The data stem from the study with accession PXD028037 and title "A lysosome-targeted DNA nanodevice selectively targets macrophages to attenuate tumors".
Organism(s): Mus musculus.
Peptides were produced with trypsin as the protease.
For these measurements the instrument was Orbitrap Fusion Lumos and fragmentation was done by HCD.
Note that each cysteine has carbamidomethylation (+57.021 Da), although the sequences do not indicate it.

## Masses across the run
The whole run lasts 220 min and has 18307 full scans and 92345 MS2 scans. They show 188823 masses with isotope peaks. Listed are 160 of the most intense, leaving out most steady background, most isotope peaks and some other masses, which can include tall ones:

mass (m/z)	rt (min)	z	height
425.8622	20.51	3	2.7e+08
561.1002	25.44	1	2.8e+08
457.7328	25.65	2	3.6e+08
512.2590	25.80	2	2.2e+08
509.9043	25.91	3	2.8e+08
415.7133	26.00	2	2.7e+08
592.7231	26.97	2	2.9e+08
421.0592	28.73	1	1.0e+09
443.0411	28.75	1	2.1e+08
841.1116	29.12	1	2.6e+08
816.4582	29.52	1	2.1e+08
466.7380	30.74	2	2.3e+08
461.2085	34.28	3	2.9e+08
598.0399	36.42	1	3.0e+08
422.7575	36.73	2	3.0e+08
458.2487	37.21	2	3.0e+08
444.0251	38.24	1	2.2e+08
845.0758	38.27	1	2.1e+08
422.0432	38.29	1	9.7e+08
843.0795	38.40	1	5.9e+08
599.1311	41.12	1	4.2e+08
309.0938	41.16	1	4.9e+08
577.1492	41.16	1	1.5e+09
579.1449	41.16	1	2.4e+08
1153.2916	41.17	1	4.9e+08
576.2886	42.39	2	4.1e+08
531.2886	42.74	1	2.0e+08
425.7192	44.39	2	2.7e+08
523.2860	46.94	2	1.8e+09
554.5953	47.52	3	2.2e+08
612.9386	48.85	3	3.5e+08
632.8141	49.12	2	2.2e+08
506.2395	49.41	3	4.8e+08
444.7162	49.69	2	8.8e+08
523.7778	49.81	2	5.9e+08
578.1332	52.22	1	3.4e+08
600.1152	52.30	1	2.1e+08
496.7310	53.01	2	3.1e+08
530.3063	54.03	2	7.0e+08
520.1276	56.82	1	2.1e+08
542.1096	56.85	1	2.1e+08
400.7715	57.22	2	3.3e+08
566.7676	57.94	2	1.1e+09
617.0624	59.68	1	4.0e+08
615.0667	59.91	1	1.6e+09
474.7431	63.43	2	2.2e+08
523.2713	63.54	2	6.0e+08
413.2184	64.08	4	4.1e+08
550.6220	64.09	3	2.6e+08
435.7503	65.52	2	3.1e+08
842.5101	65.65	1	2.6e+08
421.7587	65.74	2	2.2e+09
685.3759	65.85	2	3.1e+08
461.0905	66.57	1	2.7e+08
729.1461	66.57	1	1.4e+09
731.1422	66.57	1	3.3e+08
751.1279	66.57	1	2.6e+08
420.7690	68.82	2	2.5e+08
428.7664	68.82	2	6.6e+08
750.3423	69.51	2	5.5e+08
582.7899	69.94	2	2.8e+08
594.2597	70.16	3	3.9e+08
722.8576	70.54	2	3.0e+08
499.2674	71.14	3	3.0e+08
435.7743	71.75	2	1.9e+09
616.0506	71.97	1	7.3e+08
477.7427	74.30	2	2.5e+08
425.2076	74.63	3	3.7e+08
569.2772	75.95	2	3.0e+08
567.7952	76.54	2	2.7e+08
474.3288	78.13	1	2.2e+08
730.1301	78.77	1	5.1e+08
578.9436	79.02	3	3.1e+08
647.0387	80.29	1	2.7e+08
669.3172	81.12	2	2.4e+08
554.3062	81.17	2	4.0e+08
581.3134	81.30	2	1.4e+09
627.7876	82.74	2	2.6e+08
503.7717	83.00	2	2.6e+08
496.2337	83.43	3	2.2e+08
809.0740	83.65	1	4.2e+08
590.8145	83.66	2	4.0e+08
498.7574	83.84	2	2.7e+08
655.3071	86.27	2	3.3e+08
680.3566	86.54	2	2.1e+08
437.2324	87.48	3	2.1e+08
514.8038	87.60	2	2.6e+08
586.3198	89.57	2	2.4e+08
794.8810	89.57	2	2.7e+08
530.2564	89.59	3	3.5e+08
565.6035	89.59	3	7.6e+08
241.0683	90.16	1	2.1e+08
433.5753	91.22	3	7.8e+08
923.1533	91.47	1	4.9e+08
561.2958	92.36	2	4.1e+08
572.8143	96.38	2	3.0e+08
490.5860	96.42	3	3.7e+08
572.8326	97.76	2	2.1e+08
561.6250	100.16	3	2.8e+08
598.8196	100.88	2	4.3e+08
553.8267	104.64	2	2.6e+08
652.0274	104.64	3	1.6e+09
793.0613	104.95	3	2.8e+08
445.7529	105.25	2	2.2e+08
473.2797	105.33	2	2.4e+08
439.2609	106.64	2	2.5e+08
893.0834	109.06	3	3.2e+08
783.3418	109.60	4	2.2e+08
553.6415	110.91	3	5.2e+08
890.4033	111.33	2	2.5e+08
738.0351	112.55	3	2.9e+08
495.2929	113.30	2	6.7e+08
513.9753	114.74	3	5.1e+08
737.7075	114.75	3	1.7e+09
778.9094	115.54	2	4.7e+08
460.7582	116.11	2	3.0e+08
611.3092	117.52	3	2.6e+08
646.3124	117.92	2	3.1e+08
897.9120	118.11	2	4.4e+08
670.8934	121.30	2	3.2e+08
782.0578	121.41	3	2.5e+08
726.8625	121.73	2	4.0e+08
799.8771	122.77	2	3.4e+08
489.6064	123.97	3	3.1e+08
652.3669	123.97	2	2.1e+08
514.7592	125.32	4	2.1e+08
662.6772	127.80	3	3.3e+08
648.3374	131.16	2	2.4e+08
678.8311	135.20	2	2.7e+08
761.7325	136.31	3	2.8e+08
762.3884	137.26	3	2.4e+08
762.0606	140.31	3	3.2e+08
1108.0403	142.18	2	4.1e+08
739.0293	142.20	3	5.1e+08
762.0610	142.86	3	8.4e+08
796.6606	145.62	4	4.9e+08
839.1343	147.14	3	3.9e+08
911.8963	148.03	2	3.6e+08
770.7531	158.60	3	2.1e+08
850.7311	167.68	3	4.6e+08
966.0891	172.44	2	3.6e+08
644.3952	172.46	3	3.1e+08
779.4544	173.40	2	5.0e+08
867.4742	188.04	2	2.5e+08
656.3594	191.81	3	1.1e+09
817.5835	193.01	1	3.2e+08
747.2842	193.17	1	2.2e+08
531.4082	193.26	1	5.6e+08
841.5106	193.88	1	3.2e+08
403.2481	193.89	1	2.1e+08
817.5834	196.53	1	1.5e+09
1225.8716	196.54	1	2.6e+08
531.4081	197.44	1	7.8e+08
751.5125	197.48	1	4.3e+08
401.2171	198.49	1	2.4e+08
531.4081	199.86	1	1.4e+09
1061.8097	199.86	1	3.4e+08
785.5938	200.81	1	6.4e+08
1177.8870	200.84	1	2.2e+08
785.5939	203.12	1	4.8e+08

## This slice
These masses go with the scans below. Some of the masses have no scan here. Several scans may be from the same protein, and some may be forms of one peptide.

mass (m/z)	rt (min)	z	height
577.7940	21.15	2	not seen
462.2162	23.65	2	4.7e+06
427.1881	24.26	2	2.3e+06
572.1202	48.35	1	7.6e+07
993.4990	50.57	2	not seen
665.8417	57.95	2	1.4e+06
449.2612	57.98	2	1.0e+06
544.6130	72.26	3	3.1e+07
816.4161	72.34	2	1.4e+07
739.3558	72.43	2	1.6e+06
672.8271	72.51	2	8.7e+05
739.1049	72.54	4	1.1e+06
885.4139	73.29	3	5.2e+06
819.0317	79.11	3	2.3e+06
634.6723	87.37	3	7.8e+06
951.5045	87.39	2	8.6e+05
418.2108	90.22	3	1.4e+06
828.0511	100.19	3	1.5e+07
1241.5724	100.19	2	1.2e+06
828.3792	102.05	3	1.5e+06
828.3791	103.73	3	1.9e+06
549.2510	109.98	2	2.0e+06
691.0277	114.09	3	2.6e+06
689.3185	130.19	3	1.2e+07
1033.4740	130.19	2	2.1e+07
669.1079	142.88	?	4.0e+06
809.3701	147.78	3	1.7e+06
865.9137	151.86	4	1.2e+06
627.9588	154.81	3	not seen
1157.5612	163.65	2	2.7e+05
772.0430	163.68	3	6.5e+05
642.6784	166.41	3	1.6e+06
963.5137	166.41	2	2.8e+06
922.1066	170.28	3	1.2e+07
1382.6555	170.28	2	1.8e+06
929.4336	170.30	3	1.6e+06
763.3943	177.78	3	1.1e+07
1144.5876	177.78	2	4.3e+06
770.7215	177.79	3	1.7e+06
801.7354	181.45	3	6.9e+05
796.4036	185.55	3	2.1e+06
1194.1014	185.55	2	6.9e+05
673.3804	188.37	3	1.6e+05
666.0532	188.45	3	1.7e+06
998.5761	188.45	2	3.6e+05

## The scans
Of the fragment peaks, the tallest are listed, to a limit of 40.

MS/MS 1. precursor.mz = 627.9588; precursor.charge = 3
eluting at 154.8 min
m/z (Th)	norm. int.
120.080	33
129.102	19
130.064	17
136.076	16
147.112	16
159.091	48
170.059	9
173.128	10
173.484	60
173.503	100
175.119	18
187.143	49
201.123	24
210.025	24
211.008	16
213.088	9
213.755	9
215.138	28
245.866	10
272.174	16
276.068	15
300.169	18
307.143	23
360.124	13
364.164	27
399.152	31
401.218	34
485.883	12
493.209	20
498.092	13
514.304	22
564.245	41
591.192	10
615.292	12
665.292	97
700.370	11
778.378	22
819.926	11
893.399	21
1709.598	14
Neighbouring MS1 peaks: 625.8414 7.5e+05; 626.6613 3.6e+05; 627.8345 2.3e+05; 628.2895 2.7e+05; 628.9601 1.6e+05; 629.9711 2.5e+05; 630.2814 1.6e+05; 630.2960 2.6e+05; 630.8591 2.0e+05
Peaks accounted for: y1 = 147.112; y2 = 307.143; y3 = 364.164; y4 = 493.209; y5 = 564.245; y6 = 665.292; y7 = 778.378; y8 = 893.399; b2 = 215.138; b3 = 401.218; b4 = 514.304; b5 = 700.370; y1-H2O = 129.102; a2 = 187.143; int LW-CO = 272.174; int LW = 300.169; int WLWE = 615.292; imm(W) = 159.091
Peptide: TLWLWECDITAEGCK
Certainty: 90%
Protein: Ribonuclease inhibitor (Rnh1, Q91VI7)

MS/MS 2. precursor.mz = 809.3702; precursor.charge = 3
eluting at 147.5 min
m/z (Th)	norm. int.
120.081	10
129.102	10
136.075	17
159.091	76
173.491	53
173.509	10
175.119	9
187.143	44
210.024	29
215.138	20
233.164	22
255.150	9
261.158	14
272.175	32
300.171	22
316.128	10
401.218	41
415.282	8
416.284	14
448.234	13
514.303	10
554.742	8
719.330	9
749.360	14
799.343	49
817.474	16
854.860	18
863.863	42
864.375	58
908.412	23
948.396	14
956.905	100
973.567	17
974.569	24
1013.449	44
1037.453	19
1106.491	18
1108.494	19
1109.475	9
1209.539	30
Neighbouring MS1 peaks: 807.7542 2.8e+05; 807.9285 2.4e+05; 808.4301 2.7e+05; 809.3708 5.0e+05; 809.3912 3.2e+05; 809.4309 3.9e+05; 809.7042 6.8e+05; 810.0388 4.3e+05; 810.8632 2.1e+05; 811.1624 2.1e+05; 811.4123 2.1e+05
Against scan 1, this peptide measures about 544.23 Da heavier. Recurring here: that scan's b2, b3 and b4. Shifted by that mass: that scan's y3 to 908.412 (y7 here), y4 to 1037.453 (y8 here), y5 to 1108.494 (y9 here), y6 to 1209.539 (y10 here).
Peaks accounted for: y1 = 175.119; y3 = 448.234; y7 = 908.412; y8 = 1037.453; y9 = 1108.494; y9²⁺ = 554.742; y10 = 1209.539; y12²⁺ = 719.330; y13²⁺ = 799.343; y14²⁺ = 863.863; y15²⁺ = 956.905; y16²⁺ = 1013.449; y17²⁺ = 1106.491; b2 = 215.138; b3 = 401.218; b4 = 514.303; y14-H2O²⁺ = 854.860; y15-NH3²⁺ = 948.396; a2 = 187.143; int LW-CO = 272.175; int LW = 300.171; int WE = 316.128; imm(W) = 159.091
Peptide: TLWLWECDITAEGCKDLCR
Certainty: 99%
Protein: Ribonuclease inhibitor (Rnh1, Q91VI7)

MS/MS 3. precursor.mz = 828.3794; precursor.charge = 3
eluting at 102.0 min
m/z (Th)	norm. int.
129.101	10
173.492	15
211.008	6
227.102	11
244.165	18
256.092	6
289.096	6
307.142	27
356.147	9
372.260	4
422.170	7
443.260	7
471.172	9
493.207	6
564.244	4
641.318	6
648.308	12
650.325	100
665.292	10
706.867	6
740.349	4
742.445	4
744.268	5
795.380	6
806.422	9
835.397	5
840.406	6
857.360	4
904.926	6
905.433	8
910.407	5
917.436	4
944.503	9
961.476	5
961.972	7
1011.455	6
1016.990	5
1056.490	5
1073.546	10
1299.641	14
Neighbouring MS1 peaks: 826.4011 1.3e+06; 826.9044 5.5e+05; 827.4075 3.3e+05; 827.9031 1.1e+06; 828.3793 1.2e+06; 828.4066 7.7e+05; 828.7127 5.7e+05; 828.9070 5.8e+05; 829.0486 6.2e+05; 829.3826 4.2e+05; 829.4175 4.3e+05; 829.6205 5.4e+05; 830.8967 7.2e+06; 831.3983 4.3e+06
Peaks accounted for: y2 = 307.142; y3 = 422.170; y4 = 493.207; y5 = 564.244; y6 = 665.292; y8 = 835.397; y13²⁺ = 740.349; y15²⁺ = 840.406; y16²⁺ = 904.926; y17²⁺ = 961.476; y1-H2O = 129.101; y18-NH3²⁺ = 1016.990; b3-H2O = 256.092; y16²⁺ isotope = 905.433; y17²⁺ isotope = 961.972
Peptide: DSACQLESLKLENCGITAAN(deam)CK
Certainty: 90%
Protein: Ribonuclease inhibitor (Rnh1, Q91VI7)

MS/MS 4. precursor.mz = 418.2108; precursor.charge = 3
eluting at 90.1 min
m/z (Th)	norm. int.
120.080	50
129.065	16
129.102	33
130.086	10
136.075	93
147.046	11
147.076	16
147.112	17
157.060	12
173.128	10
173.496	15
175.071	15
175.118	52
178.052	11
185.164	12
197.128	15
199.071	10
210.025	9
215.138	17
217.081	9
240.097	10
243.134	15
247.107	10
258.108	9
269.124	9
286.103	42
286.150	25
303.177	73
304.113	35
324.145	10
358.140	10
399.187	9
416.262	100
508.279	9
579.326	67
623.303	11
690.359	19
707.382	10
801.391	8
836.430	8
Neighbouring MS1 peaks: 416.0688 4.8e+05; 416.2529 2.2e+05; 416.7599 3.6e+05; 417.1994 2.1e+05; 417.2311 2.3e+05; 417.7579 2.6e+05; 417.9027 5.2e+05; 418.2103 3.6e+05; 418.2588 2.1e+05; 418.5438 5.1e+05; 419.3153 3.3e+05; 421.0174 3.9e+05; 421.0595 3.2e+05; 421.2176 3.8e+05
Peaks accounted for: y1 = 175.118; y2 = 303.177; y3 = 416.262; y4 = 579.326; y5 = 707.382; y6 = 836.430; b2 = 175.071; b3 = 304.113; y2-NH3 = 286.150; y5-NH3 = 690.359; b2-H2O = 157.060; b3-H2O = 286.103; b4-H2O = 399.187; a2 = 147.076; int SE-H2O = 199.071; int EL-CO = 215.138; int SE = 217.081; int EQ-H2O = 240.097; int EL = 243.134; int EQ = 258.108; imm(Y) = 136.075
Peptide: SSELEQYLQR
Certainty: 99%
Protein: Switch-associated protein 70 (Swap70, Q6A028)

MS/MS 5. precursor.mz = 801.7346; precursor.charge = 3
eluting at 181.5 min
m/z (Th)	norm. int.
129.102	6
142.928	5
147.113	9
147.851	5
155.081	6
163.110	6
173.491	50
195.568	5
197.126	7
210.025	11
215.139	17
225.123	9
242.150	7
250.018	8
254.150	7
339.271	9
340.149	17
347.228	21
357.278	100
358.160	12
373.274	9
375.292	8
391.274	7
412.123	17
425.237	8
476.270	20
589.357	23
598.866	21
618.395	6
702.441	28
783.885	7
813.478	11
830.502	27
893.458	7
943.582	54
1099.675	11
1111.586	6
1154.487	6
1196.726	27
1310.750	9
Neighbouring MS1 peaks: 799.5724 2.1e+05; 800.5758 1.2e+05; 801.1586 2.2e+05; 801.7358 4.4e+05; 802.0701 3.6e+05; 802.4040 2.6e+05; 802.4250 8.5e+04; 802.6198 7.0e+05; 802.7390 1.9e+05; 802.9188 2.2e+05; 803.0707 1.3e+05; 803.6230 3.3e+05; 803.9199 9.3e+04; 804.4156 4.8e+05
Peaks accounted for: y1 = 147.113; y3 = 347.228; y4 = 476.270; y5 = 589.357; y6 = 702.441; y7 = 830.502; y8 = 943.582; y10 = 1099.675; y11 = 1196.726; y11²⁺ = 598.866; y13 = 1310.750; b3 = 358.160; y1-H2O = 129.102; y7-NH3 = 813.478; b2-H2O = 225.123; b3-H2O = 340.149; a2 = 215.139; int GP = 155.081; int LQ = 242.150; int PGV = 254.150
Peptide: ELDLSNNCM(ox)GGPGVLQLLESLK
Certainty: 99%
Protein: Ribonuclease inhibitor (Rnh1, Q91VI7)

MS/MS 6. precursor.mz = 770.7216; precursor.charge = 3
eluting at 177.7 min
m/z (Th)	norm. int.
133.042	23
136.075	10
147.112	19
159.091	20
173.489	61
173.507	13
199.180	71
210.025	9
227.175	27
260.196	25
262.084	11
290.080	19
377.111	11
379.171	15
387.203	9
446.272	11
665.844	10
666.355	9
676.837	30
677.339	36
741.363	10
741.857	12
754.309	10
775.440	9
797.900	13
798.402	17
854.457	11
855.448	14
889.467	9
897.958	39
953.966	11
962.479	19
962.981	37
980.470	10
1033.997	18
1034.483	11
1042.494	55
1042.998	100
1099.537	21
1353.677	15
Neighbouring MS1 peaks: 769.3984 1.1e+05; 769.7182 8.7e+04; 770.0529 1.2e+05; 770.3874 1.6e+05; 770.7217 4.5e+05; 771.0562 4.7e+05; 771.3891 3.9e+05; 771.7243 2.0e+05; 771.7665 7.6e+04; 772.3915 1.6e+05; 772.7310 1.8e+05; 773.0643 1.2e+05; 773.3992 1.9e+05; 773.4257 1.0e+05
Peaks accounted for: y1 = 147.112; y2 = 260.196; y3 = 446.272; y6 = 775.440; y11²⁺ = 665.844; y12²⁺ = 741.363; y13²⁺ = 797.900; y15²⁺ = 897.958; y16²⁺ = 962.479; y17²⁺ = 1042.494; b2 = 227.175; b3 = 387.203; b8 = 980.470; y16-NH3²⁺ = 953.966; a2 = 199.180; int CE-CO = 262.084; int CE = 290.080; int CES = 377.111; imm(C(cam)) = 133.042; imm(W) = 159.091; y13²⁺ isotope = 798.402; y16²⁺ isotope = 962.981; y17²⁺ isotope = 1042.998
Peptide: LLCESLLEPGCQLESLWIK, carrying a sodium ion in place of a proton (+21.982 Da) at an undetermined site
Certainty: 90%
Protein: Ribonuclease inhibitor (Rnh1, Q91VI7)

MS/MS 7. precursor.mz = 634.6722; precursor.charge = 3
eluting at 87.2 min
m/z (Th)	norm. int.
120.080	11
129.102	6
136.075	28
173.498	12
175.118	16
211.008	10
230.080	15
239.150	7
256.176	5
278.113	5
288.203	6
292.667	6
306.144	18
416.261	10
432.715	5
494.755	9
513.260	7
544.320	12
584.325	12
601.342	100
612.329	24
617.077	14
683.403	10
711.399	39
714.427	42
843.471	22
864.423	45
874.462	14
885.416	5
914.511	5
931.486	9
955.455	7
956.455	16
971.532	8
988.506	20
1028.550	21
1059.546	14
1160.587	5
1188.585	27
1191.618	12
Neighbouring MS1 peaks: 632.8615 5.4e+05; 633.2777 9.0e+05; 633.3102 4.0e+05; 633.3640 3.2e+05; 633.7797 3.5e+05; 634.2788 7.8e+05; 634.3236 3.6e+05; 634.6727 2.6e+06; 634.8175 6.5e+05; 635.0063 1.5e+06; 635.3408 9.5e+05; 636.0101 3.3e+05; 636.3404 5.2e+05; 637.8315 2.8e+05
Peaks accounted for: y1 = 175.118; y2 = 288.203; y3 = 416.261; y4 = 544.320; y5 = 601.342; y6 = 714.427; y7 = 843.471; y8 = 914.511; y9 = 971.532; y10 = 1028.550; y11 = 1191.618; b2 = 256.176; b4 = 513.260; b5 = 612.329; b6 = 711.399; b7 = 874.462; b8 = 931.486; b9 = 988.506; b9²⁺ = 494.755; b10 = 1059.546; b11 = 1188.585; b2-NH3 = 239.150; b2-NH3²⁺ = 120.080; a6 = 683.403; a11 = 1160.587; int YGG = 278.113; imm(Y) = 136.075
Peptide: VRPCVVYGGAEIGQQIR
Certainty: 99%
Protein: ATP-dependent RNA helicase DDX3X (Ddx3x, Q62167)

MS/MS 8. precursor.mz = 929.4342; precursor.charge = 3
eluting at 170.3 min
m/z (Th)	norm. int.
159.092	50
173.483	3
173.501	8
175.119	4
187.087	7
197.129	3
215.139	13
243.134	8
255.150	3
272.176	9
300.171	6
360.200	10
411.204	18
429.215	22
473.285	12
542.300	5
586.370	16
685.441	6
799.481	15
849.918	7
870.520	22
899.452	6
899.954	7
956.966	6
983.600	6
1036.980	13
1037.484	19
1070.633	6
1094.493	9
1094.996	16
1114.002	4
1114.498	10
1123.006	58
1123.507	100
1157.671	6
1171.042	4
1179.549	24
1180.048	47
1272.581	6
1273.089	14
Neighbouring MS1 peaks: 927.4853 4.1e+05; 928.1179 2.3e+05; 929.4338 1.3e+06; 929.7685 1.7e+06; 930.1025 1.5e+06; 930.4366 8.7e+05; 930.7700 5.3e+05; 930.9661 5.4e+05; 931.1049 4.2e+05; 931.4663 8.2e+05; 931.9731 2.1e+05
Peaks accounted for: nothing assigned
Peptide: no peptide assigned

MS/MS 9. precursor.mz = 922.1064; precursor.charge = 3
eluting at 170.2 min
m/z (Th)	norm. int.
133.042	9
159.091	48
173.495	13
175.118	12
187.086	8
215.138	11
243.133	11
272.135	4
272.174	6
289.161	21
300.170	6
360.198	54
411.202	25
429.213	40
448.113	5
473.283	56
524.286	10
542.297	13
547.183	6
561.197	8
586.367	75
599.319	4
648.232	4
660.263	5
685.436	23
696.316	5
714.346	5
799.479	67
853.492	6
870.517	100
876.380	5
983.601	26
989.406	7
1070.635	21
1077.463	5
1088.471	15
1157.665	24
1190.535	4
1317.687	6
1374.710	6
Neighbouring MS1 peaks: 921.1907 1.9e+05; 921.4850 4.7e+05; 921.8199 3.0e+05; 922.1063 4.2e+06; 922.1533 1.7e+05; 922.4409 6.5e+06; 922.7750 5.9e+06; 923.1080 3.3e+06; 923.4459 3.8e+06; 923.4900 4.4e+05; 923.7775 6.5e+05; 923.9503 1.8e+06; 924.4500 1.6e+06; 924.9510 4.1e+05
Peaks accounted for: y1 = 175.118; y2 = 289.161; y3 = 360.198; y4 = 473.283; y5 = 586.367; y6 = 685.436; y7 = 799.479; y8 = 870.517; y9 = 983.601; y10 = 1070.635; y11 = 1157.665; y12 = 1317.687; y13 = 1374.710; b2 = 243.133; b3 = 429.213; b4 = 542.297; b5 = 599.319; b6 = 714.346; b8 = 989.406; b9 = 1088.471; y2-NH3 = 272.135; y8-NH3 = 853.492; b3-H2O = 411.202; b4-H2O = 524.286; a2 = 215.138; int LW-CO = 272.174; int LW = 300.170; int GDCD = 448.113; imm(C(cam)) = 133.042; imm(W) = 159.091
Peptide: ELWLGDCDVTNSGCSSLANVLLANR
Certainty: 99%
Protein: Ribonuclease inhibitor (Rnh1, Q91VI7)

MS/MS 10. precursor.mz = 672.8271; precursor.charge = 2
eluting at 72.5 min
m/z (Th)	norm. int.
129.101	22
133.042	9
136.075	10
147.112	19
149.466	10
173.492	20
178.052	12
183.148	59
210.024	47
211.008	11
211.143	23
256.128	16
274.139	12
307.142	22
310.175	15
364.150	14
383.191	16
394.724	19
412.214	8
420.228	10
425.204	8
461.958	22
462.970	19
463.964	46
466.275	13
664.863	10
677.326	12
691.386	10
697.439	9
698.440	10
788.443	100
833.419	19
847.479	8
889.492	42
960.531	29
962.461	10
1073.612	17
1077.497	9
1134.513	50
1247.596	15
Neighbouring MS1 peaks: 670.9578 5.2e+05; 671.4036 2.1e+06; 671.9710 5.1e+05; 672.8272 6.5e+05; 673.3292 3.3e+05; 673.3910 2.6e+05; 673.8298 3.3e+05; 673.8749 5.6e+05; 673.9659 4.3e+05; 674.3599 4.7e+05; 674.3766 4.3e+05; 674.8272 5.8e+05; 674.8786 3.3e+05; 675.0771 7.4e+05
Peaks accounted for: y1 = 147.112; y2 = 307.142; y3 = 420.228; y5 = 677.326; y7 = 833.419; y8 = 962.461; y9 = 1077.497; y10 = 1134.513; y11 = 1247.596; b2 = 211.143; b4 = 383.191; y1-H2O = 129.101; a2 = 183.148; imm(C(cam)) = 133.042
Peptide: PLGDEGVQELCK
Certainty: 99%
Protein: Ribonuclease inhibitor (Rnh1, Q91VI7)

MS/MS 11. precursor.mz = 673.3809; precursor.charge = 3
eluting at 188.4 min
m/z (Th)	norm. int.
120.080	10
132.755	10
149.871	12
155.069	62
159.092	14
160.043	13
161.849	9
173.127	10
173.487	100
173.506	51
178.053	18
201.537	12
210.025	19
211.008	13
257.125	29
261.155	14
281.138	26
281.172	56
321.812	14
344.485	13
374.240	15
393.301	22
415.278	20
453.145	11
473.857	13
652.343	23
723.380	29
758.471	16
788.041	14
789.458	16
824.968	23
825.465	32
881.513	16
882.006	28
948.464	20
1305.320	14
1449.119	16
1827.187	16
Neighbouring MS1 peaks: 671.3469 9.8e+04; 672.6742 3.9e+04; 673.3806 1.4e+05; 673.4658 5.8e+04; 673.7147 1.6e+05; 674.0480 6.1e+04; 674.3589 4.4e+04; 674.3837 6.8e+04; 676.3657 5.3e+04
Peaks accounted for: y2 = 261.155; y3 = 374.240; y7 = 758.471; y15²⁺ = 789.458; y16²⁺ = 824.968; y17²⁺ = 881.513; b3 = 257.125; y16²⁺ isotope = 825.465
Peptide: GAQLAAENLGISLASLLLNK and a sodium ion in place of a proton (+21.982 Da), position not fixed by the fragments
Certainty: 40%
Protein: Porphobilinogen deaminase (Hmbs, P22907), if the peptide is right

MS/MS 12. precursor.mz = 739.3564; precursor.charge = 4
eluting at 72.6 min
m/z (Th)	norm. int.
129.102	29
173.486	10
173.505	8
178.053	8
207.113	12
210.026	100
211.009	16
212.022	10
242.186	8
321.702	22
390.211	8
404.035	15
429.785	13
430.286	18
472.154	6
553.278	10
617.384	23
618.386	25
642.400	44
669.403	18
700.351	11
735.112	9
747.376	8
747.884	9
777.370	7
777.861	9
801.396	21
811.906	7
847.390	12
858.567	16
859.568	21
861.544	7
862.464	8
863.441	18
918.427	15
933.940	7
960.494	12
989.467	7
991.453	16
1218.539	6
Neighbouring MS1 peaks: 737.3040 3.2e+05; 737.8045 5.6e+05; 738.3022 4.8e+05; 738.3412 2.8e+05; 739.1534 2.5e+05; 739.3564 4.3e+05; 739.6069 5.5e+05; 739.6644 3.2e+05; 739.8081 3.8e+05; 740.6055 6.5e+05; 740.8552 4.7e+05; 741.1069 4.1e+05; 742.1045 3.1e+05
Peaks accounted for: y5 = 642.400; y5²⁺ = 321.702; b14²⁺ = 777.370; y1-H2O = 129.102
Peptide: KDAQMVHSNALNEDTQDELGDPRLEK at M+1
Certainty: 60%
Protein: Alpha-2-macroglobulin receptor-associated protein (Lrpap1, P55302), if the peptide is right

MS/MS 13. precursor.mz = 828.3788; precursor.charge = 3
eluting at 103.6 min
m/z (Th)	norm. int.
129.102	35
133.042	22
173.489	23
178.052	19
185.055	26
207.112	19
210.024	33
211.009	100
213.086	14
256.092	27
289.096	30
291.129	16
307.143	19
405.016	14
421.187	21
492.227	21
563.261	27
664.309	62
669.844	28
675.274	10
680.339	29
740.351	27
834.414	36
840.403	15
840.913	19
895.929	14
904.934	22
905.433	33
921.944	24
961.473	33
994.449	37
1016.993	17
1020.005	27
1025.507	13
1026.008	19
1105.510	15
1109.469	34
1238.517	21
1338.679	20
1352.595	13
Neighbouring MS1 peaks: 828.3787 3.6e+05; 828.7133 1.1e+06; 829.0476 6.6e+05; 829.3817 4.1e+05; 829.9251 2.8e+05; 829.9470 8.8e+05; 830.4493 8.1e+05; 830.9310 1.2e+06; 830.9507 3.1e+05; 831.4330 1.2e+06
Same precursor as scan 3, but 2 min later. A modification may sit on another residue here, which would move the fragments between the two sites. Recurring here: that scan's y2, y13²⁺, y15²⁺, y16²⁺ and y17²⁺.
Peaks accounted for: y2 = 307.143; y3 = 421.187; y4 = 492.227; y5 = 563.261; y6 = 664.309; y8 = 834.414; y9 = 994.449; y10 = 1109.469; y11 = 1238.517; y13²⁺ = 740.351; y15²⁺ = 840.403; y16²⁺ = 904.934; y17²⁺ = 961.473; y18²⁺ = 1025.507; y19²⁺ = 1105.510; b6 = 675.274; y1-H2O = 129.102; y16-H2O²⁺ = 895.929; y18-NH3²⁺ = 1016.993; b2-H2O = 185.055; b3-H2O = 256.092; int CQ = 289.096; imm(C(cam)) = 133.042; y15²⁺ isotope = 840.913; y16²⁺ isotope = 905.433; y18²⁺ isotope = 1026.008
Peptide: DSACQLESLKLEN(deam)CGITAANCK
Certainty: 99%
Protein: Ribonuclease inhibitor (Rnh1, Q91VI7)

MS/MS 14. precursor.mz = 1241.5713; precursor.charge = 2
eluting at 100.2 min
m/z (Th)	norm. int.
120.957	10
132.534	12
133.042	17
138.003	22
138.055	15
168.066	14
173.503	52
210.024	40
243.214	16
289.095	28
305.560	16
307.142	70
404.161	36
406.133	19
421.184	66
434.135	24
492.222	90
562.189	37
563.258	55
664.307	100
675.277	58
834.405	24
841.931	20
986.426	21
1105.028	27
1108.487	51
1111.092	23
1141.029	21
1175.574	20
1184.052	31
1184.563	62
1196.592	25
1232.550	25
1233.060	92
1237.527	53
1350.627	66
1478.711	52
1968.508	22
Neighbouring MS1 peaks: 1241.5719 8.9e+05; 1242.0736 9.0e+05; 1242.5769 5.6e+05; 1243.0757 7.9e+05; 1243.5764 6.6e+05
Compared with scan 13, this peptide measures about 0.99 Da lighter. Recurring here: that scan's b6, y2, y3, y4, y5, y6 and y8. Shifted by that mass, divided by the ion's charge: that scan's y10 to 1108.487, y11 to 1237.527, y19²⁺ to 1105.028.
Peaks accounted for: y2 = 307.142; y3 = 421.184; y4 = 492.222; y5 = 563.258; y6 = 664.307; y8 = 834.405; y10 = 1108.487; y11 = 1237.527; y12 = 1350.627; y13 = 1478.711; y19²⁺ = 1105.028; y21²⁺ = 1184.052; b4 = 434.135; b5 = 562.189; b6 = 675.277; y3-NH3 = 404.161; b9-H2O = 986.426; p-H2O²⁺ = 1232.550; p-NH3²⁺ = 1233.060; int CQ = 289.095; imm(C(cam)) = 133.042; y21²⁺ isotope = 1184.563
Peptide: DSACQLESLKLENCGITAANCK
Certainty: 99%
Protein: Ribonuclease inhibitor (Rnh1, Q91VI7)

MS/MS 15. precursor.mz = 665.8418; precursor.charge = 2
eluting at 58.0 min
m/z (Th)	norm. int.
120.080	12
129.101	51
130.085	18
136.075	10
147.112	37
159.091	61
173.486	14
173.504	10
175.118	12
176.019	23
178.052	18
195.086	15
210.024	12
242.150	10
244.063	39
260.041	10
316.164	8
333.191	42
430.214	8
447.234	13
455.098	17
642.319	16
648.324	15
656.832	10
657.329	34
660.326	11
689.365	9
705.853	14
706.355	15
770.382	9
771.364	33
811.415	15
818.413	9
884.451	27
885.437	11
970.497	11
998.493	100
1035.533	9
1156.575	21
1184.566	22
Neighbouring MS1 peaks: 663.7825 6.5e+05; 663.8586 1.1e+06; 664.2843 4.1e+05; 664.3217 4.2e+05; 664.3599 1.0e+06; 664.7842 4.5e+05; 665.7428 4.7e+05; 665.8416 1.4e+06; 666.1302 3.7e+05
Peaks accounted for: y1 = 147.112; y2 = 333.191; y3 = 447.234; y5 = 689.365; b2 = 242.150; b5 = 642.319; b6 = 771.364; b7 = 884.451; b8 = 998.493; b9 = 1184.566; y1-H2O = 129.101; y1-NH3 = 130.085; y2-NH3 = 316.164; y3-NH3 = 430.214; a8 = 970.497; a9 = 1156.575; p-H2O²⁺ = 656.832; p-NH3²⁺ = 657.329; imm(W) = 159.091
Peptide: IQERDELNWK
Certainty: 99%
Protein: Alpha-2-macroglobulin receptor-associated protein (Lrpap1, P55302)

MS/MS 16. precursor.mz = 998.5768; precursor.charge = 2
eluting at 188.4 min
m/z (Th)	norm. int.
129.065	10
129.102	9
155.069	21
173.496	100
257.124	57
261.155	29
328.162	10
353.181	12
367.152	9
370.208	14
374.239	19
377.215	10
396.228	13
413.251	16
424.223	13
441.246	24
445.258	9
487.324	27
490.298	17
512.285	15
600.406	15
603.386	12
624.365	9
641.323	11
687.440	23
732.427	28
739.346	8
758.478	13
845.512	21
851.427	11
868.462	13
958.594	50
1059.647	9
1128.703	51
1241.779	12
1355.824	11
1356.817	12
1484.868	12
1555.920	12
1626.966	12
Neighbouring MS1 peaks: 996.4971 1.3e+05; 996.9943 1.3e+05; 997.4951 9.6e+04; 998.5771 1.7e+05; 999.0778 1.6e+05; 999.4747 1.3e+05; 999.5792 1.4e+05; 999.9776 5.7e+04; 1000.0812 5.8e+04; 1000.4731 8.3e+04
Peaks accounted for: y2 = 261.155; y3 = 374.239; y4 = 487.324; y5 = 600.406; y6 = 687.440; y7 = 758.478; y9 = 958.594; y11 = 1128.703; y12 = 1241.779; y13 = 1355.824; y14 = 1484.868; y15 = 1555.920; y16 = 1626.966; b2 = 129.065; b3 = 257.124; b4 = 370.208; b5 = 441.246; b6 = 512.285; b7 = 641.323; b9 = 868.462; y1-H2O = 129.102; b4-NH3 = 353.181; b5-NH3 = 424.223; b9-NH3 = 851.427; a5 = 413.251; y13 isotope = 1356.817
Peptide: GAQLAAENLGISLASLLLNK
Certainty: 99%
Protein: Porphobilinogen deaminase (Hmbs, P22907)

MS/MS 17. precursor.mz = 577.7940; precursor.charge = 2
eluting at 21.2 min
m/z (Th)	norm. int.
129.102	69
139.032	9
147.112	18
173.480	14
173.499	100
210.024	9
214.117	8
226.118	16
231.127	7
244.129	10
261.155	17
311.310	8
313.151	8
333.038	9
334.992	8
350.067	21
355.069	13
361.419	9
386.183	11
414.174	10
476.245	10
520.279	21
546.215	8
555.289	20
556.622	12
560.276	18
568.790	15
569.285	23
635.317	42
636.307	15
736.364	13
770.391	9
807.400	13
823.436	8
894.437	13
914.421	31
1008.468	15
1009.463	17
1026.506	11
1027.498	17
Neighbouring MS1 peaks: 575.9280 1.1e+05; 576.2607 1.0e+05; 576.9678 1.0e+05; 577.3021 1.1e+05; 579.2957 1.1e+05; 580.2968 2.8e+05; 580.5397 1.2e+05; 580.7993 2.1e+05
Peaks accounted for: y1 = 147.112; y2 = 261.155; b4 = 520.279; b5 = 635.317; b6 = 736.364; b7 = 807.400; b8 = 894.437; b9 = 1008.468; y1-H2O = 129.102; y2-NH3 = 244.129; p-H2O²⁺ = 568.790; p-NH3²⁺ = 569.285; b9 isotope = 1009.463
Peptide: RLSYN(deam)TASNK
Certainty: 98%
Protein: Large ribosomal subunit protein eL34 (Rpl34, Q9D1R9)

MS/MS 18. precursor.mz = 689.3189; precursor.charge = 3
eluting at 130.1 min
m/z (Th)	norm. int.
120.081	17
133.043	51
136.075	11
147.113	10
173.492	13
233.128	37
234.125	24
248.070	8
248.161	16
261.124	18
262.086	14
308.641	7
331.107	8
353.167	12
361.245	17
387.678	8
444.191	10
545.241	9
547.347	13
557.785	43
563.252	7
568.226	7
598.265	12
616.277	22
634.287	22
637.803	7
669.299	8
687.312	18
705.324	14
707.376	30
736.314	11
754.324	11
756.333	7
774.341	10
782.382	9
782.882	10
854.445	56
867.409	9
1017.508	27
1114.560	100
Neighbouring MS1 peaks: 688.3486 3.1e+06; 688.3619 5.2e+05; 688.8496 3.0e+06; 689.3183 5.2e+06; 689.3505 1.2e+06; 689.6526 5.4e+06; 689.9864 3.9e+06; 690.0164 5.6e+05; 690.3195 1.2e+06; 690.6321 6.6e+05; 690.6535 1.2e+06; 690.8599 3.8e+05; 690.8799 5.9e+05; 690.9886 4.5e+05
Peaks accounted for: y1 = 147.113; y2 = 248.161; y3 = 361.245; y5 = 547.347; y6 = 707.376; y7 = 854.445; y8 = 1017.508; y9 = 1114.560; y9²⁺ = 557.785; y10²⁺ = 637.803; b2 = 262.086; b5 = 563.252; b6 = 634.287; b7 = 705.324; b3-H2O = 331.107; b4-H2O = 444.191; b5-H2O = 545.241; b6-H2O = 616.277; b7-H2O = 687.312; b8-H2O = 774.341; int PY-CO = 233.128; int CS = 248.070; int PY = 261.124; int CPYF = 568.226; int PYFCSV = 754.324; imm(F) = 120.081; imm(C(cam)) = 133.043; imm(Y) = 136.075
Peptide: TCSLTAASCPYFCSVLTK
Certainty: 99%
Protein: Ribonuclease inhibitor (Rnh1, Q91VI7)

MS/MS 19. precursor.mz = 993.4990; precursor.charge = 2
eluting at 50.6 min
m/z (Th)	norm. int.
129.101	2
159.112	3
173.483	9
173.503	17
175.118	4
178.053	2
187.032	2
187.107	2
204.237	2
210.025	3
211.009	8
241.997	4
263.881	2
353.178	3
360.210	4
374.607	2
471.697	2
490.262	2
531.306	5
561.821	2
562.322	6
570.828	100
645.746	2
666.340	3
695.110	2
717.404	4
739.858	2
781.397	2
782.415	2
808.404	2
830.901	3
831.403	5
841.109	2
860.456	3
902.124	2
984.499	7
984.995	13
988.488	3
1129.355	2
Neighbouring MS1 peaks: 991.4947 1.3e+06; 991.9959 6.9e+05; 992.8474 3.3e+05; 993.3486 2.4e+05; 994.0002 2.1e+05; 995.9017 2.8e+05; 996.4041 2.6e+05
Peaks accounted for: y1 = 175.118; y4 = 490.262; y14²⁺ = 808.404; b3-H2O = 353.178; b13-H2O²⁺ = 739.858; p-H2O²⁺ = 984.499; p-H2O²⁺ isotope = 984.995
Peptide: ELQAANENKQQELESVR
Certainty: 90%
Protein: Switch-associated protein 70 (Swap70, Q6A028)

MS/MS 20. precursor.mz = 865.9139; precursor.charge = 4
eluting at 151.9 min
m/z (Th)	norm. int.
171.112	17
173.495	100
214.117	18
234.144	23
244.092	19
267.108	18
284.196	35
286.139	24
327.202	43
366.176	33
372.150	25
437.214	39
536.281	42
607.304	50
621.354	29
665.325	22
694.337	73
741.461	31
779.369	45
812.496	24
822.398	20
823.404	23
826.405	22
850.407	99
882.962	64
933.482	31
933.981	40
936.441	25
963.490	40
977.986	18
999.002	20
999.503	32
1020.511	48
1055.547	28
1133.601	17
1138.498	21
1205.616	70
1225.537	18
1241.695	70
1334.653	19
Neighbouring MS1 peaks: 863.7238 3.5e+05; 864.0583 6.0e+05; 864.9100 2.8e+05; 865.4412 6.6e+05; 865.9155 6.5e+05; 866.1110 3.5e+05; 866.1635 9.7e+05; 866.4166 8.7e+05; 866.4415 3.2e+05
Peaks accounted for: nothing assigned
Peptide: no peptide assigned

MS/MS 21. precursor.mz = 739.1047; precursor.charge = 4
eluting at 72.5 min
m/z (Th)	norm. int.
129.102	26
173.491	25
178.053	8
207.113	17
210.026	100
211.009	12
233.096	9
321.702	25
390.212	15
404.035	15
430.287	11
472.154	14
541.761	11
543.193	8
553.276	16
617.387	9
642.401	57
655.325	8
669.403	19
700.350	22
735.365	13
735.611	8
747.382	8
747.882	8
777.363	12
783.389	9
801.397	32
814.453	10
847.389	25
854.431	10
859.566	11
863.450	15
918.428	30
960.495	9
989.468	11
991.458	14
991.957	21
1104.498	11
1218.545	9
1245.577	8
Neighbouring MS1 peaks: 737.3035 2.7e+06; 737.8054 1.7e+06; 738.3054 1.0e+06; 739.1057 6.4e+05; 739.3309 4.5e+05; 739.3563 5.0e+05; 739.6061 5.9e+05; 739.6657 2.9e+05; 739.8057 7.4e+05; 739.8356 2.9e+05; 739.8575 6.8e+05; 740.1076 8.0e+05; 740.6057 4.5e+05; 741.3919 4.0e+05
Peaks accounted for: y5 = 642.401; y5²⁺ = 321.702; y7 = 814.453; b10²⁺ = 541.761; b12²⁺ = 655.325; b14²⁺ = 777.363; y1-H2O = 129.102
Peptide: KDAQMVHSNALNEDTQDELGDPRLEK
Certainty: 60%
Protein: Alpha-2-macroglobulin receptor-associated protein (Lrpap1, P55302), if the peptide is right

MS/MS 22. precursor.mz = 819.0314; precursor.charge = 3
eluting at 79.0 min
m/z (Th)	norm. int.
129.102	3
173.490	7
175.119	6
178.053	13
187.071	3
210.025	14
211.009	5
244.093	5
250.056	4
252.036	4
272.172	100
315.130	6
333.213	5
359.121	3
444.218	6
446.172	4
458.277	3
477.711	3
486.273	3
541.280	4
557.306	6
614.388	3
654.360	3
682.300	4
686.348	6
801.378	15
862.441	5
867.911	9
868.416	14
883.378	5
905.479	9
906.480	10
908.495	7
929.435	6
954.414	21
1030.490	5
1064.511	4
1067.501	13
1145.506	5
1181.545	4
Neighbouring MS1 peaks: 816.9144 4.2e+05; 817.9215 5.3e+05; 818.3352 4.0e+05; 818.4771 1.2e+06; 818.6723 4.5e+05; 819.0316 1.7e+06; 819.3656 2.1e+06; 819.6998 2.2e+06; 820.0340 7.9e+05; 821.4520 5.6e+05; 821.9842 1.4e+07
Peaks accounted for: y1 = 175.119; y2 = 272.172; y4 = 444.218; y5 = 557.306; y6 = 686.348; y7 = 801.378; y8 = 929.435; y9 = 1030.490; y10 = 1145.506; b2 = 187.071; b3 = 315.130; b4 = 446.172; b6 = 682.300; b8 = 883.378; b9 = 954.414; b9²⁺ = 477.711; b10 = 1067.501; b11 = 1181.545; int NE = 244.093; int NED = 359.121
Peptide: DAQMVHSNALNEDTQDELGDPR
Certainty: 99%
Protein: Alpha-2-macroglobulin receptor-associated protein (Lrpap1, P55302)

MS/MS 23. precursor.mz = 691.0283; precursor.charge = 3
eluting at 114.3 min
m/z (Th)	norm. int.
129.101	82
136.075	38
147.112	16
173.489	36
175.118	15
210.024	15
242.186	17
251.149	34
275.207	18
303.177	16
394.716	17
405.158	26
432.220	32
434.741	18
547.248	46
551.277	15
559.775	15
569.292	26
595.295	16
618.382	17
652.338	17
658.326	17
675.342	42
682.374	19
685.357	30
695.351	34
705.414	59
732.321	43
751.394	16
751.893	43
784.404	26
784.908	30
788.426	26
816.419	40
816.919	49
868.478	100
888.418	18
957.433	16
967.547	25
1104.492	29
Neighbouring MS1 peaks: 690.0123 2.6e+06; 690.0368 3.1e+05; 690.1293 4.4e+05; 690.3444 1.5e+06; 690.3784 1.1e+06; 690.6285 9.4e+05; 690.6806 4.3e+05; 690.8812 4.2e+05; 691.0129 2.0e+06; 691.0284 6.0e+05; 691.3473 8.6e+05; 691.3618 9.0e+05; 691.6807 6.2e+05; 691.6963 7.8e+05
Peaks accounted for: y1 = 175.118; y3 = 303.177; y4 = 432.220; y5 = 547.248; y6 = 675.342; y7 = 788.426; y7²⁺ = 394.716; y10²⁺ = 559.775; y11²⁺ = 595.295; y13²⁺ = 695.351; y14²⁺ = 751.893; y15²⁺ = 816.419; b5 = 569.292; b6 = 682.374; b5-H2O = 551.277; b7-H2O = 751.394; p-NH3³⁺ = 685.357; y15²⁺ isotope = 816.919
Peptide: (pyro)-QSLKELSLASNELKDEGAR
Certainty: 99%
Protein: Ribonuclease inhibitor (Rnh1, Q91VI7)
Probable co-eluting peptide: VPFCPMVGSEVYSTEIKK, 3+, precursor 691.01. Ions: y1 = 147.112; y2 = 275.207; y5 = 618.382; y6 = 705.414; b6 = 732.321; y7 = 868.478; y8 = 967.547

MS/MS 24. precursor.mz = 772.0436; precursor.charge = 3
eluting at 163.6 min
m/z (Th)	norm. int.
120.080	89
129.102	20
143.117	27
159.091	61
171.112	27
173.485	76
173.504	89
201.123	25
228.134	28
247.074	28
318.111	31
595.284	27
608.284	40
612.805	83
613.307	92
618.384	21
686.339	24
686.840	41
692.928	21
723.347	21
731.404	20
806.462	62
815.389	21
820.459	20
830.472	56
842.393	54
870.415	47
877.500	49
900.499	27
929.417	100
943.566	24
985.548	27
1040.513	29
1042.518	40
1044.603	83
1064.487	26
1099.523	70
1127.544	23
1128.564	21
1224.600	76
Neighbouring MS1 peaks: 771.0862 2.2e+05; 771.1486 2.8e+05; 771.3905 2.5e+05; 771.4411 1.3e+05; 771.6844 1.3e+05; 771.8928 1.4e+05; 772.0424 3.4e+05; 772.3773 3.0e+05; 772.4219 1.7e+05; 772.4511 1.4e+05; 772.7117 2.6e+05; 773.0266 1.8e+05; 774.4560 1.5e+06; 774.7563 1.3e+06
Peaks accounted for: y5 = 608.284; y7 = 842.393; y8 = 929.417; y9 = 1042.518; y10 = 1099.523; b2 = 228.134; b9 = 815.389; y16-NH3²⁺ = 870.415; imm(W) = 159.091
Peptide: VQDSGAVSALTWGLSAYTCATR
Certainty: 90%
Protein: Solute carrier family 66 member 3 (Slc66a3, Q8C6U2)
Probable co-eluting peptide: GIFPSGLFQGDTFR, 2+, precursor 771.39. Ions: b2 = 171.112; y5 = 595.284; y6 = 723.347; y9 = 1040.513; y10 = 1127.544; y11 = 1224.600

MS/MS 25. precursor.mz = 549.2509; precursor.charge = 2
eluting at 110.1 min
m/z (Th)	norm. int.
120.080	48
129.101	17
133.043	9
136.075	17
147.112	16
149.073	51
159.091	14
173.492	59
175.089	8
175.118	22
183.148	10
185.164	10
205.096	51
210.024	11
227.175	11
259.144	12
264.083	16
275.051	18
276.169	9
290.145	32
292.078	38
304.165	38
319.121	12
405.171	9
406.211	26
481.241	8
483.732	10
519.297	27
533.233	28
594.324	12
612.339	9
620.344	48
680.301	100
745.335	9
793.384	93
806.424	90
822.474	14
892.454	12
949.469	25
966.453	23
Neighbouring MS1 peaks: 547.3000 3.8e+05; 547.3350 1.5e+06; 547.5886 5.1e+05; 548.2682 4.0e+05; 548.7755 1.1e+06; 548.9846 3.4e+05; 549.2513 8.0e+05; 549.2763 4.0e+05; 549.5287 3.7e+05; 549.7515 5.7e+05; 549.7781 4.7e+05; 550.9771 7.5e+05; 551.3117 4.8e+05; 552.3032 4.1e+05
Peaks accounted for: y1 = 147.112; y3 = 406.211; y4 = 519.297; y5 = 620.344; y6 = 806.424; y7 = 966.453; y7²⁺ = 483.732; b2 = 292.078; y1-H2O = 129.101; a2 = 264.083; imm(C(cam)) = 133.043; imm(W) = 159.091
Peptide: MCWTLCVK
Certainty: 99%
Protein: Switch-associated protein 70 (Swap70, Q6A028)
Probable co-eluting peptide: FGVLFQDDR, 2+, precursor 548.77. Ions: y1 = 175.118; b2 = 205.096; y2 = 290.145; b3 = 304.165; y3 = 405.171; y4 = 533.233; y5 = 680.301; y6 = 793.384; y7 = 892.454; y8 = 949.469

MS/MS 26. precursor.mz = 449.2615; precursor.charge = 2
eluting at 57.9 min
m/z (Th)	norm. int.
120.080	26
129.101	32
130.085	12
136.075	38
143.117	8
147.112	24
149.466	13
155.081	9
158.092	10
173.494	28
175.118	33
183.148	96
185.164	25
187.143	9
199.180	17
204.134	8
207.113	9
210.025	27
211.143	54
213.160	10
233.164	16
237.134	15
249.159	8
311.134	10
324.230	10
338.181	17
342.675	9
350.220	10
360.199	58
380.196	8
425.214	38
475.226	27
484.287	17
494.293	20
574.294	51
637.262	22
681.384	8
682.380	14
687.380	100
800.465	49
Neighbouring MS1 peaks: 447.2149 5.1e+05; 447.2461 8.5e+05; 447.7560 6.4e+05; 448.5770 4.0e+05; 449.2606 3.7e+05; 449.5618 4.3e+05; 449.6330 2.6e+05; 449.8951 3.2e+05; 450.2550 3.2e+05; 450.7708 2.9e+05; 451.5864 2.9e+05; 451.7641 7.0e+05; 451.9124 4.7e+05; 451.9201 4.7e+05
Peaks accounted for: y1 = 175.118; y3 = 360.199; y4 = 475.226; y5 = 574.294; y6 = 687.380; y7 = 800.465; b2 = 211.143; b3 = 324.230; y1-NH3 = 158.092; a2 = 183.148; int LV-CO = 185.164; int LV = 213.160
Peptide: PLLVDGQR
Certainty: 99%
Protein: Protein N-terminal asparagine amidohydrolase (Ntan1, Q64311)

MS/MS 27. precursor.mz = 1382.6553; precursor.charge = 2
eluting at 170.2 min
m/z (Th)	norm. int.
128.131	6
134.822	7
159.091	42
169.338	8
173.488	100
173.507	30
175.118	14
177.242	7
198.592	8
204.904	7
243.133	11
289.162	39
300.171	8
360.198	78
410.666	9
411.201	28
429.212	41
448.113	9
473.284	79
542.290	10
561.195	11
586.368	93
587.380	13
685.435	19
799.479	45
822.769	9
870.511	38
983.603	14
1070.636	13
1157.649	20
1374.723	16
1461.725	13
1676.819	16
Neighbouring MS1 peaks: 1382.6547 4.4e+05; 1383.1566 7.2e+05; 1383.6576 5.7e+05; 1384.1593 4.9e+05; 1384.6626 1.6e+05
Same neutral mass as scan 9, in a different charge state and at about the same time. Recurring here: scan 9's y5, y6, y7, y8, y9, y10, y11 and y13.
Peaks accounted for: y1 = 175.118; y2 = 289.162; y3 = 360.198; y4 = 473.284; y5 = 586.368; y6 = 685.435; y7 = 799.479; y8 = 870.511; y9 = 983.603; y10 = 1070.636; y11 = 1157.649; y13 = 1374.723; y14 = 1461.725; y16 = 1676.819; b2 = 243.133; b3 = 429.212; b4 = 542.290; b3-H2O = 411.201; int LW = 300.171; int GDCD = 448.113; imm(W) = 159.091
Peptide: ELWLGDCDVTNSGCSSLANVLLANR
Certainty: 99%
Protein: Ribonuclease inhibitor (Rnh1, Q91VI7)

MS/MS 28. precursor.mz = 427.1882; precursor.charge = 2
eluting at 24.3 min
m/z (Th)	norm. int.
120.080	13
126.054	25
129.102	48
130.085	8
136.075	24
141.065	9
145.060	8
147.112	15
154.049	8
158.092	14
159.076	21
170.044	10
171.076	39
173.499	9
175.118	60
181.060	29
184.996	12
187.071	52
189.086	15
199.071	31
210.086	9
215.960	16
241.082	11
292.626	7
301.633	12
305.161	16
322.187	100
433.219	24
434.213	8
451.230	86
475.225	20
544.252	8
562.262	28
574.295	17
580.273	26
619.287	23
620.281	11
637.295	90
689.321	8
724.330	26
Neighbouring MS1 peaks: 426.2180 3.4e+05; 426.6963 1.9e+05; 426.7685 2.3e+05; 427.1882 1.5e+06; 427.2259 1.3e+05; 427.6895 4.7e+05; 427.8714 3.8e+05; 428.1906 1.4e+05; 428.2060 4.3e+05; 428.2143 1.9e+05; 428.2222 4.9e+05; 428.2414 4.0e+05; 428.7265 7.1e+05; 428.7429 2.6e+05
Peaks accounted for: y1 = 175.118; y2 = 322.187; y3 = 451.230; y4 = 580.273; y5 = 637.295; y6 = 724.330; y1-NH3 = 158.092; y2-NH3 = 305.161; y3-H2O = 433.219; y4-H2O = 562.262; y5-H2O = 619.287; b2-H2O = 199.071; a2 = 189.086; int SG = 145.060; int GE-CO = 159.076; int GE = 187.071; imm(F) = 120.080
Peptide: ESGEEFR
Certainty: 99%
Protein: Alpha-2-macroglobulin receptor-associated protein (Lrpap1, P55302)

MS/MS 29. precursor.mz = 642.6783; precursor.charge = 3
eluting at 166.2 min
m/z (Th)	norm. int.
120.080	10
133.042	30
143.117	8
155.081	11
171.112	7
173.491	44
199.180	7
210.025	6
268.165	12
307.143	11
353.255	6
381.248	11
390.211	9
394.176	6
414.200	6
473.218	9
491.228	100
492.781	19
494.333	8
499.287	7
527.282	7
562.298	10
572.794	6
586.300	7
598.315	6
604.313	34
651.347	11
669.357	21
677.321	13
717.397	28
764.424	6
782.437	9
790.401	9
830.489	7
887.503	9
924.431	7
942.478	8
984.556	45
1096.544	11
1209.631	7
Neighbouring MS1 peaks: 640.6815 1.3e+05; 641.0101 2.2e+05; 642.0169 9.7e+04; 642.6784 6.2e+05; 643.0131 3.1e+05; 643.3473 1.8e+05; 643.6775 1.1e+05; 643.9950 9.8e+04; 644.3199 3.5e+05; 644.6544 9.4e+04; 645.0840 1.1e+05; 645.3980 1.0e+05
Peaks accounted for: y2 = 307.143; y3 = 394.176; y4 = 491.228; y5 = 604.313; y6 = 717.397; y7 = 830.489; y8 = 887.503; y9 = 984.556; y9²⁺ = 492.781; y10²⁺ = 572.794; b2 = 171.112; b5 = 414.200; b6 = 527.282; b7 = 598.315; b8 = 669.357; b9 = 782.437; b10 = 942.478; b12 = 1096.544; b13 = 1209.631; y4-H2O = 473.218; y5-H2O = 586.300; b8-H2O = 651.347; b9-H2O = 764.424; a2 = 143.117; a6 = 499.287; int PG = 155.081; int PGL = 268.165; int PGLL = 381.248; int PGLLL = 494.333; imm(C(cam)) = 133.042
Peptide: LGN(deam)AGIAALCPGLLLPSCK
Certainty: 95%
Protein: Ribonuclease inhibitor (Rnh1, Q91VI7)

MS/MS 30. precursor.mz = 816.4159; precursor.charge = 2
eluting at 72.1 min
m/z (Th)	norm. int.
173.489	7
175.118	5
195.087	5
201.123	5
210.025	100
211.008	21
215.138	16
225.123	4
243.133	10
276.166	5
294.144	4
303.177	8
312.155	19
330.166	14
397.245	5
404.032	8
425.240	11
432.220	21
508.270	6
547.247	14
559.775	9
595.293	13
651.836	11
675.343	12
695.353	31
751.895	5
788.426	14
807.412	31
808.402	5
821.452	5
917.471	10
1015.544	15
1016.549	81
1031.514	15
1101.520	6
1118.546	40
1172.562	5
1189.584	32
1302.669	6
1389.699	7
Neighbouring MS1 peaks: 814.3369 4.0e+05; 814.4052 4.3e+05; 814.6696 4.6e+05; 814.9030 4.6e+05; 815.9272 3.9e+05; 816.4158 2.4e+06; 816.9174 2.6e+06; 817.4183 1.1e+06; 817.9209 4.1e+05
Against scan 23, the neutral mass is about 439.25 Da lighter. Shared peaks include scan 23's y4, y5, y6, y7, y10²⁺, y11²⁺, y13²⁺ and y14²⁺. Shifted by that mass: scan 23's b6 to 243.133 (b2 here).
Peaks accounted for: y1 = 175.118; y3 = 303.177; y4 = 432.220; y5 = 547.247; y6 = 675.343; y7 = 788.426; y8 = 917.471; y9 = 1031.514; y10 = 1118.546; y10²⁺ = 559.775; y11 = 1189.584; y11²⁺ = 595.293; y12 = 1302.669; y12²⁺ = 651.836; y13 = 1389.699; y13²⁺ = 695.353; y14²⁺ = 751.895; b2 = 243.133; b3 = 330.166; y10-NH3 = 1101.520; y11-NH3 = 1172.562; b2-H2O = 225.123; b3-H2O = 312.155; b4-H2O = 425.240; a2 = 215.138; p-H2O²⁺ = 807.412; int LS = 201.123
Peptide: ELSLASNELKDEGAR
Certainty: 99%
Protein: Ribonuclease inhibitor (Rnh1, Q91VI7)

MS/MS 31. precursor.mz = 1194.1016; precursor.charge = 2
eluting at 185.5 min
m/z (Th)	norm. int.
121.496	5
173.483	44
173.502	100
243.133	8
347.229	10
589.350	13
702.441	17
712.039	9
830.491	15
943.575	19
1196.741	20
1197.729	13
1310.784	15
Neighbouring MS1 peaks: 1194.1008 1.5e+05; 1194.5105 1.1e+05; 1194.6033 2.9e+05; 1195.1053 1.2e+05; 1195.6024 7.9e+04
Relative to scan 5, the neutral mass is about 15.99 Da lighter. Shared peaks include scan 5's y3, y5, y6, y7, y8 and y11.
Peaks accounted for: y3 = 347.229; y5 = 589.350; y6 = 702.441; y7 = 830.491; y8 = 943.575; y11 = 1196.741; y13 = 1310.784; b2 = 243.133
Peptide: ELDLSNNCMGGPGVLQLLESLK
Certainty: 90%
Protein: Ribonuclease inhibitor (Rnh1, Q91VI7)

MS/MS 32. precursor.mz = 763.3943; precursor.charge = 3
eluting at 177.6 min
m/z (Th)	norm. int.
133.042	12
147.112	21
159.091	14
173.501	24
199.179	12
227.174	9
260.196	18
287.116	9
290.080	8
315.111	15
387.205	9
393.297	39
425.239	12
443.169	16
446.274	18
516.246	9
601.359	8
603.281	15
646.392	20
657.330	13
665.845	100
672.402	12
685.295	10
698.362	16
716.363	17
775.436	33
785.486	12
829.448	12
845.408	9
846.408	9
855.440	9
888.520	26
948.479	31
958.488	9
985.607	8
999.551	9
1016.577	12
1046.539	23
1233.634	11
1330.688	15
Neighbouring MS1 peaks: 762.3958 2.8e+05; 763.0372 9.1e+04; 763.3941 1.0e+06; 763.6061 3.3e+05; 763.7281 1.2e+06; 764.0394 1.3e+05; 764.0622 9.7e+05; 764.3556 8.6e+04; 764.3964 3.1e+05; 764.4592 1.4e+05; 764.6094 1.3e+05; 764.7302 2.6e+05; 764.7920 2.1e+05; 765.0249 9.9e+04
Compared with scan 6, the neutral mass is about 21.98 Da lighter. Shared peaks include that scan's b2, b3, y1, y2, y3, y6 and y11²⁺. Shifted by that mass: that scan's b8 to 958.488.
Peaks accounted for: y1 = 147.112; y2 = 260.196; y3 = 446.274; y5 = 646.392; y6 = 775.436; y7 = 888.520; y8 = 1016.577; y10 = 1233.634; y11 = 1330.688; y11²⁺ = 665.845; b2 = 227.174; b3 = 387.205; b4 = 516.246; b5 = 603.281; b6 = 716.363; b7 = 829.448; b8 = 958.488; y8-NH3 = 999.551; y11-NH3²⁺ = 657.330; b6-H2O = 698.362; a2 = 199.179; int CE = 290.080; int PGC = 315.111; int PGCQ = 443.169; int PGCQLE = 685.295; imm(C(cam)) = 133.042; imm(W) = 159.091
Peptide: LLCESLLEPGCQLESLWIK
Certainty: 99%
Protein: Ribonuclease inhibitor (Rnh1, Q91VI7)

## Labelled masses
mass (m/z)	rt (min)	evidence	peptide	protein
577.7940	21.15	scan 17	RLSYN(deam)TASNK	Rpl34
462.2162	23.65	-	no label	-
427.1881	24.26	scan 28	ESGEEFR	Lrpap1
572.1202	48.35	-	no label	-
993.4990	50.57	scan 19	ELQAANENKQQELESVR	Swap70
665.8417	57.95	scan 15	IQERDELNWK	Lrpap1
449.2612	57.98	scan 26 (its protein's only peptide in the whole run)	PLLVDGQR	Ntan1 (rests on one peptide)
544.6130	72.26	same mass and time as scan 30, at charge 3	ELSLASNELKDEGAR	Rnh1
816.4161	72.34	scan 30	ELSLASNELKDEGAR	Rnh1
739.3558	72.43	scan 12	KDAQMVHSNALNEDTQDELGDPRLEK at M+1 (uncertain)	Lrpap1, if the peptide is right
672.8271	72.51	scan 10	PLGDEGVQELCK	Rnh1
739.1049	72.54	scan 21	KDAQMVHSNALNEDTQDELGDPRLEK (uncertain)	Lrpap1, if the peptide is right
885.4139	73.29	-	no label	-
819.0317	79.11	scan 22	DAQMVHSNALNEDTQDELGDPR	Lrpap1
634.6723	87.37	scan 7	VRPCVVYGGAEIGQQIR	Ddx3x
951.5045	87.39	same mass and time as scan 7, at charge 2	VRPCVVYGGAEIGQQIR	Ddx3x
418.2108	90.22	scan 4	SSELEQYLQR	Swap70
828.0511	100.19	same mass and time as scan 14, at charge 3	DSACQLESLKLENCGITAANCK	Rnh1
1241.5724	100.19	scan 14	DSACQLESLKLENCGITAANCK	Rnh1
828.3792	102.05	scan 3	DSACQLESLKLENCGITAAN(deam)CK	Rnh1
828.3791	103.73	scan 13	DSACQLESLKLEN(deam)CGITAANCK	Rnh1
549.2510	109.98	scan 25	MCWTLCVK	Swap70
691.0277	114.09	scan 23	(pyro)-QSLKELSLASNELKDEGAR	Rnh1
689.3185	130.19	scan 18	TCSLTAASCPYFCSVLTK	Rnh1
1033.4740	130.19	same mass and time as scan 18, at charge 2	TCSLTAASCPYFCSVLTK	Rnh1
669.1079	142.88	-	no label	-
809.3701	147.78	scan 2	TLWLWECDITAEGCKDLCR	Rnh1
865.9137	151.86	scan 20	no label	-
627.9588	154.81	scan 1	TLWLWECDITAEGCK	Rnh1
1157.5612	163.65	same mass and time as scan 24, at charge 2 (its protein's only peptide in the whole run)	VQDSGAVSALTWGLSAYTCATR	Slc66a3 (rests on one peptide)
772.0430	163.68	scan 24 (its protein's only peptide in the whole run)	VQDSGAVSALTWGLSAYTCATR	Slc66a3 (rests on one peptide)
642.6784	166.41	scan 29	LGN(deam)AGIAALCPGLLLPSCK	Rnh1
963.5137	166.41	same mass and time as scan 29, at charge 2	LGN(deam)AGIAALCPGLLLPSCK	Rnh1
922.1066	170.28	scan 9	ELWLGDCDVTNSGCSSLANVLLANR	Rnh1
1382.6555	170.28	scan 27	ELWLGDCDVTNSGCSSLANVLLANR	Rnh1
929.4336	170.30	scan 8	no label	-
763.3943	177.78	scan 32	LLCESLLEPGCQLESLWIK	Rnh1
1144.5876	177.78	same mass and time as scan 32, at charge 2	LLCESLLEPGCQLESLWIK	Rnh1
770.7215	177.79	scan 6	LLCESLLEPGCQLESLWIK + a sodium ion in place of a proton (+21.982 Da) (site open)	Rnh1
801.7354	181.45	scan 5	ELDLSNNCM(ox)GGPGVLQLLESLK	Rnh1
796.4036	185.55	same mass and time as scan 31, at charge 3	ELDLSNNCMGGPGVLQLLESLK	Rnh1
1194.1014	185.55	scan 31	ELDLSNNCMGGPGVLQLLESLK	Rnh1
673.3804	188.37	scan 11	GAQLAAENLGISLASLLLNK plus a sodium ion in place of a proton (+21.982 Da), site not determined (only a guess)	Hmbs, if the peptide is right
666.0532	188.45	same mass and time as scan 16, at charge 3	GAQLAAENLGISLASLLLNK	Hmbs
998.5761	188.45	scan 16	GAQLAAENLGISLASLLLNK	Hmbs

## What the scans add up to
- Scans 1, 2, 3, 5, 6, 9, 10, 13, 14, 18, 23, 27, 29, 30, 31 and 32: 11 peptides of Ribonuclease inhibitor (Rnh1, Q91VI7). These scans cover residues 191-212, 234-252, 255-273, 279-334, 347-358, 369-393 and 397-418 of its 456 residues.
- Scans 4, 19 and 25: 3 peptides of Switch-associated protein 70 (Swap70, Q6A028). These scans cover residues 93-100, 343-359 and 409-418 of its 585 residues.
- Scans 15, 22 and 28: 3 peptides of Alpha-2-macroglobulin receptor-associated protein (Lrpap1, P55302). These scans cover residues 52-58, 88-97 and 132-153 of its 360 residues. Scans 12 and 21 may belong here too.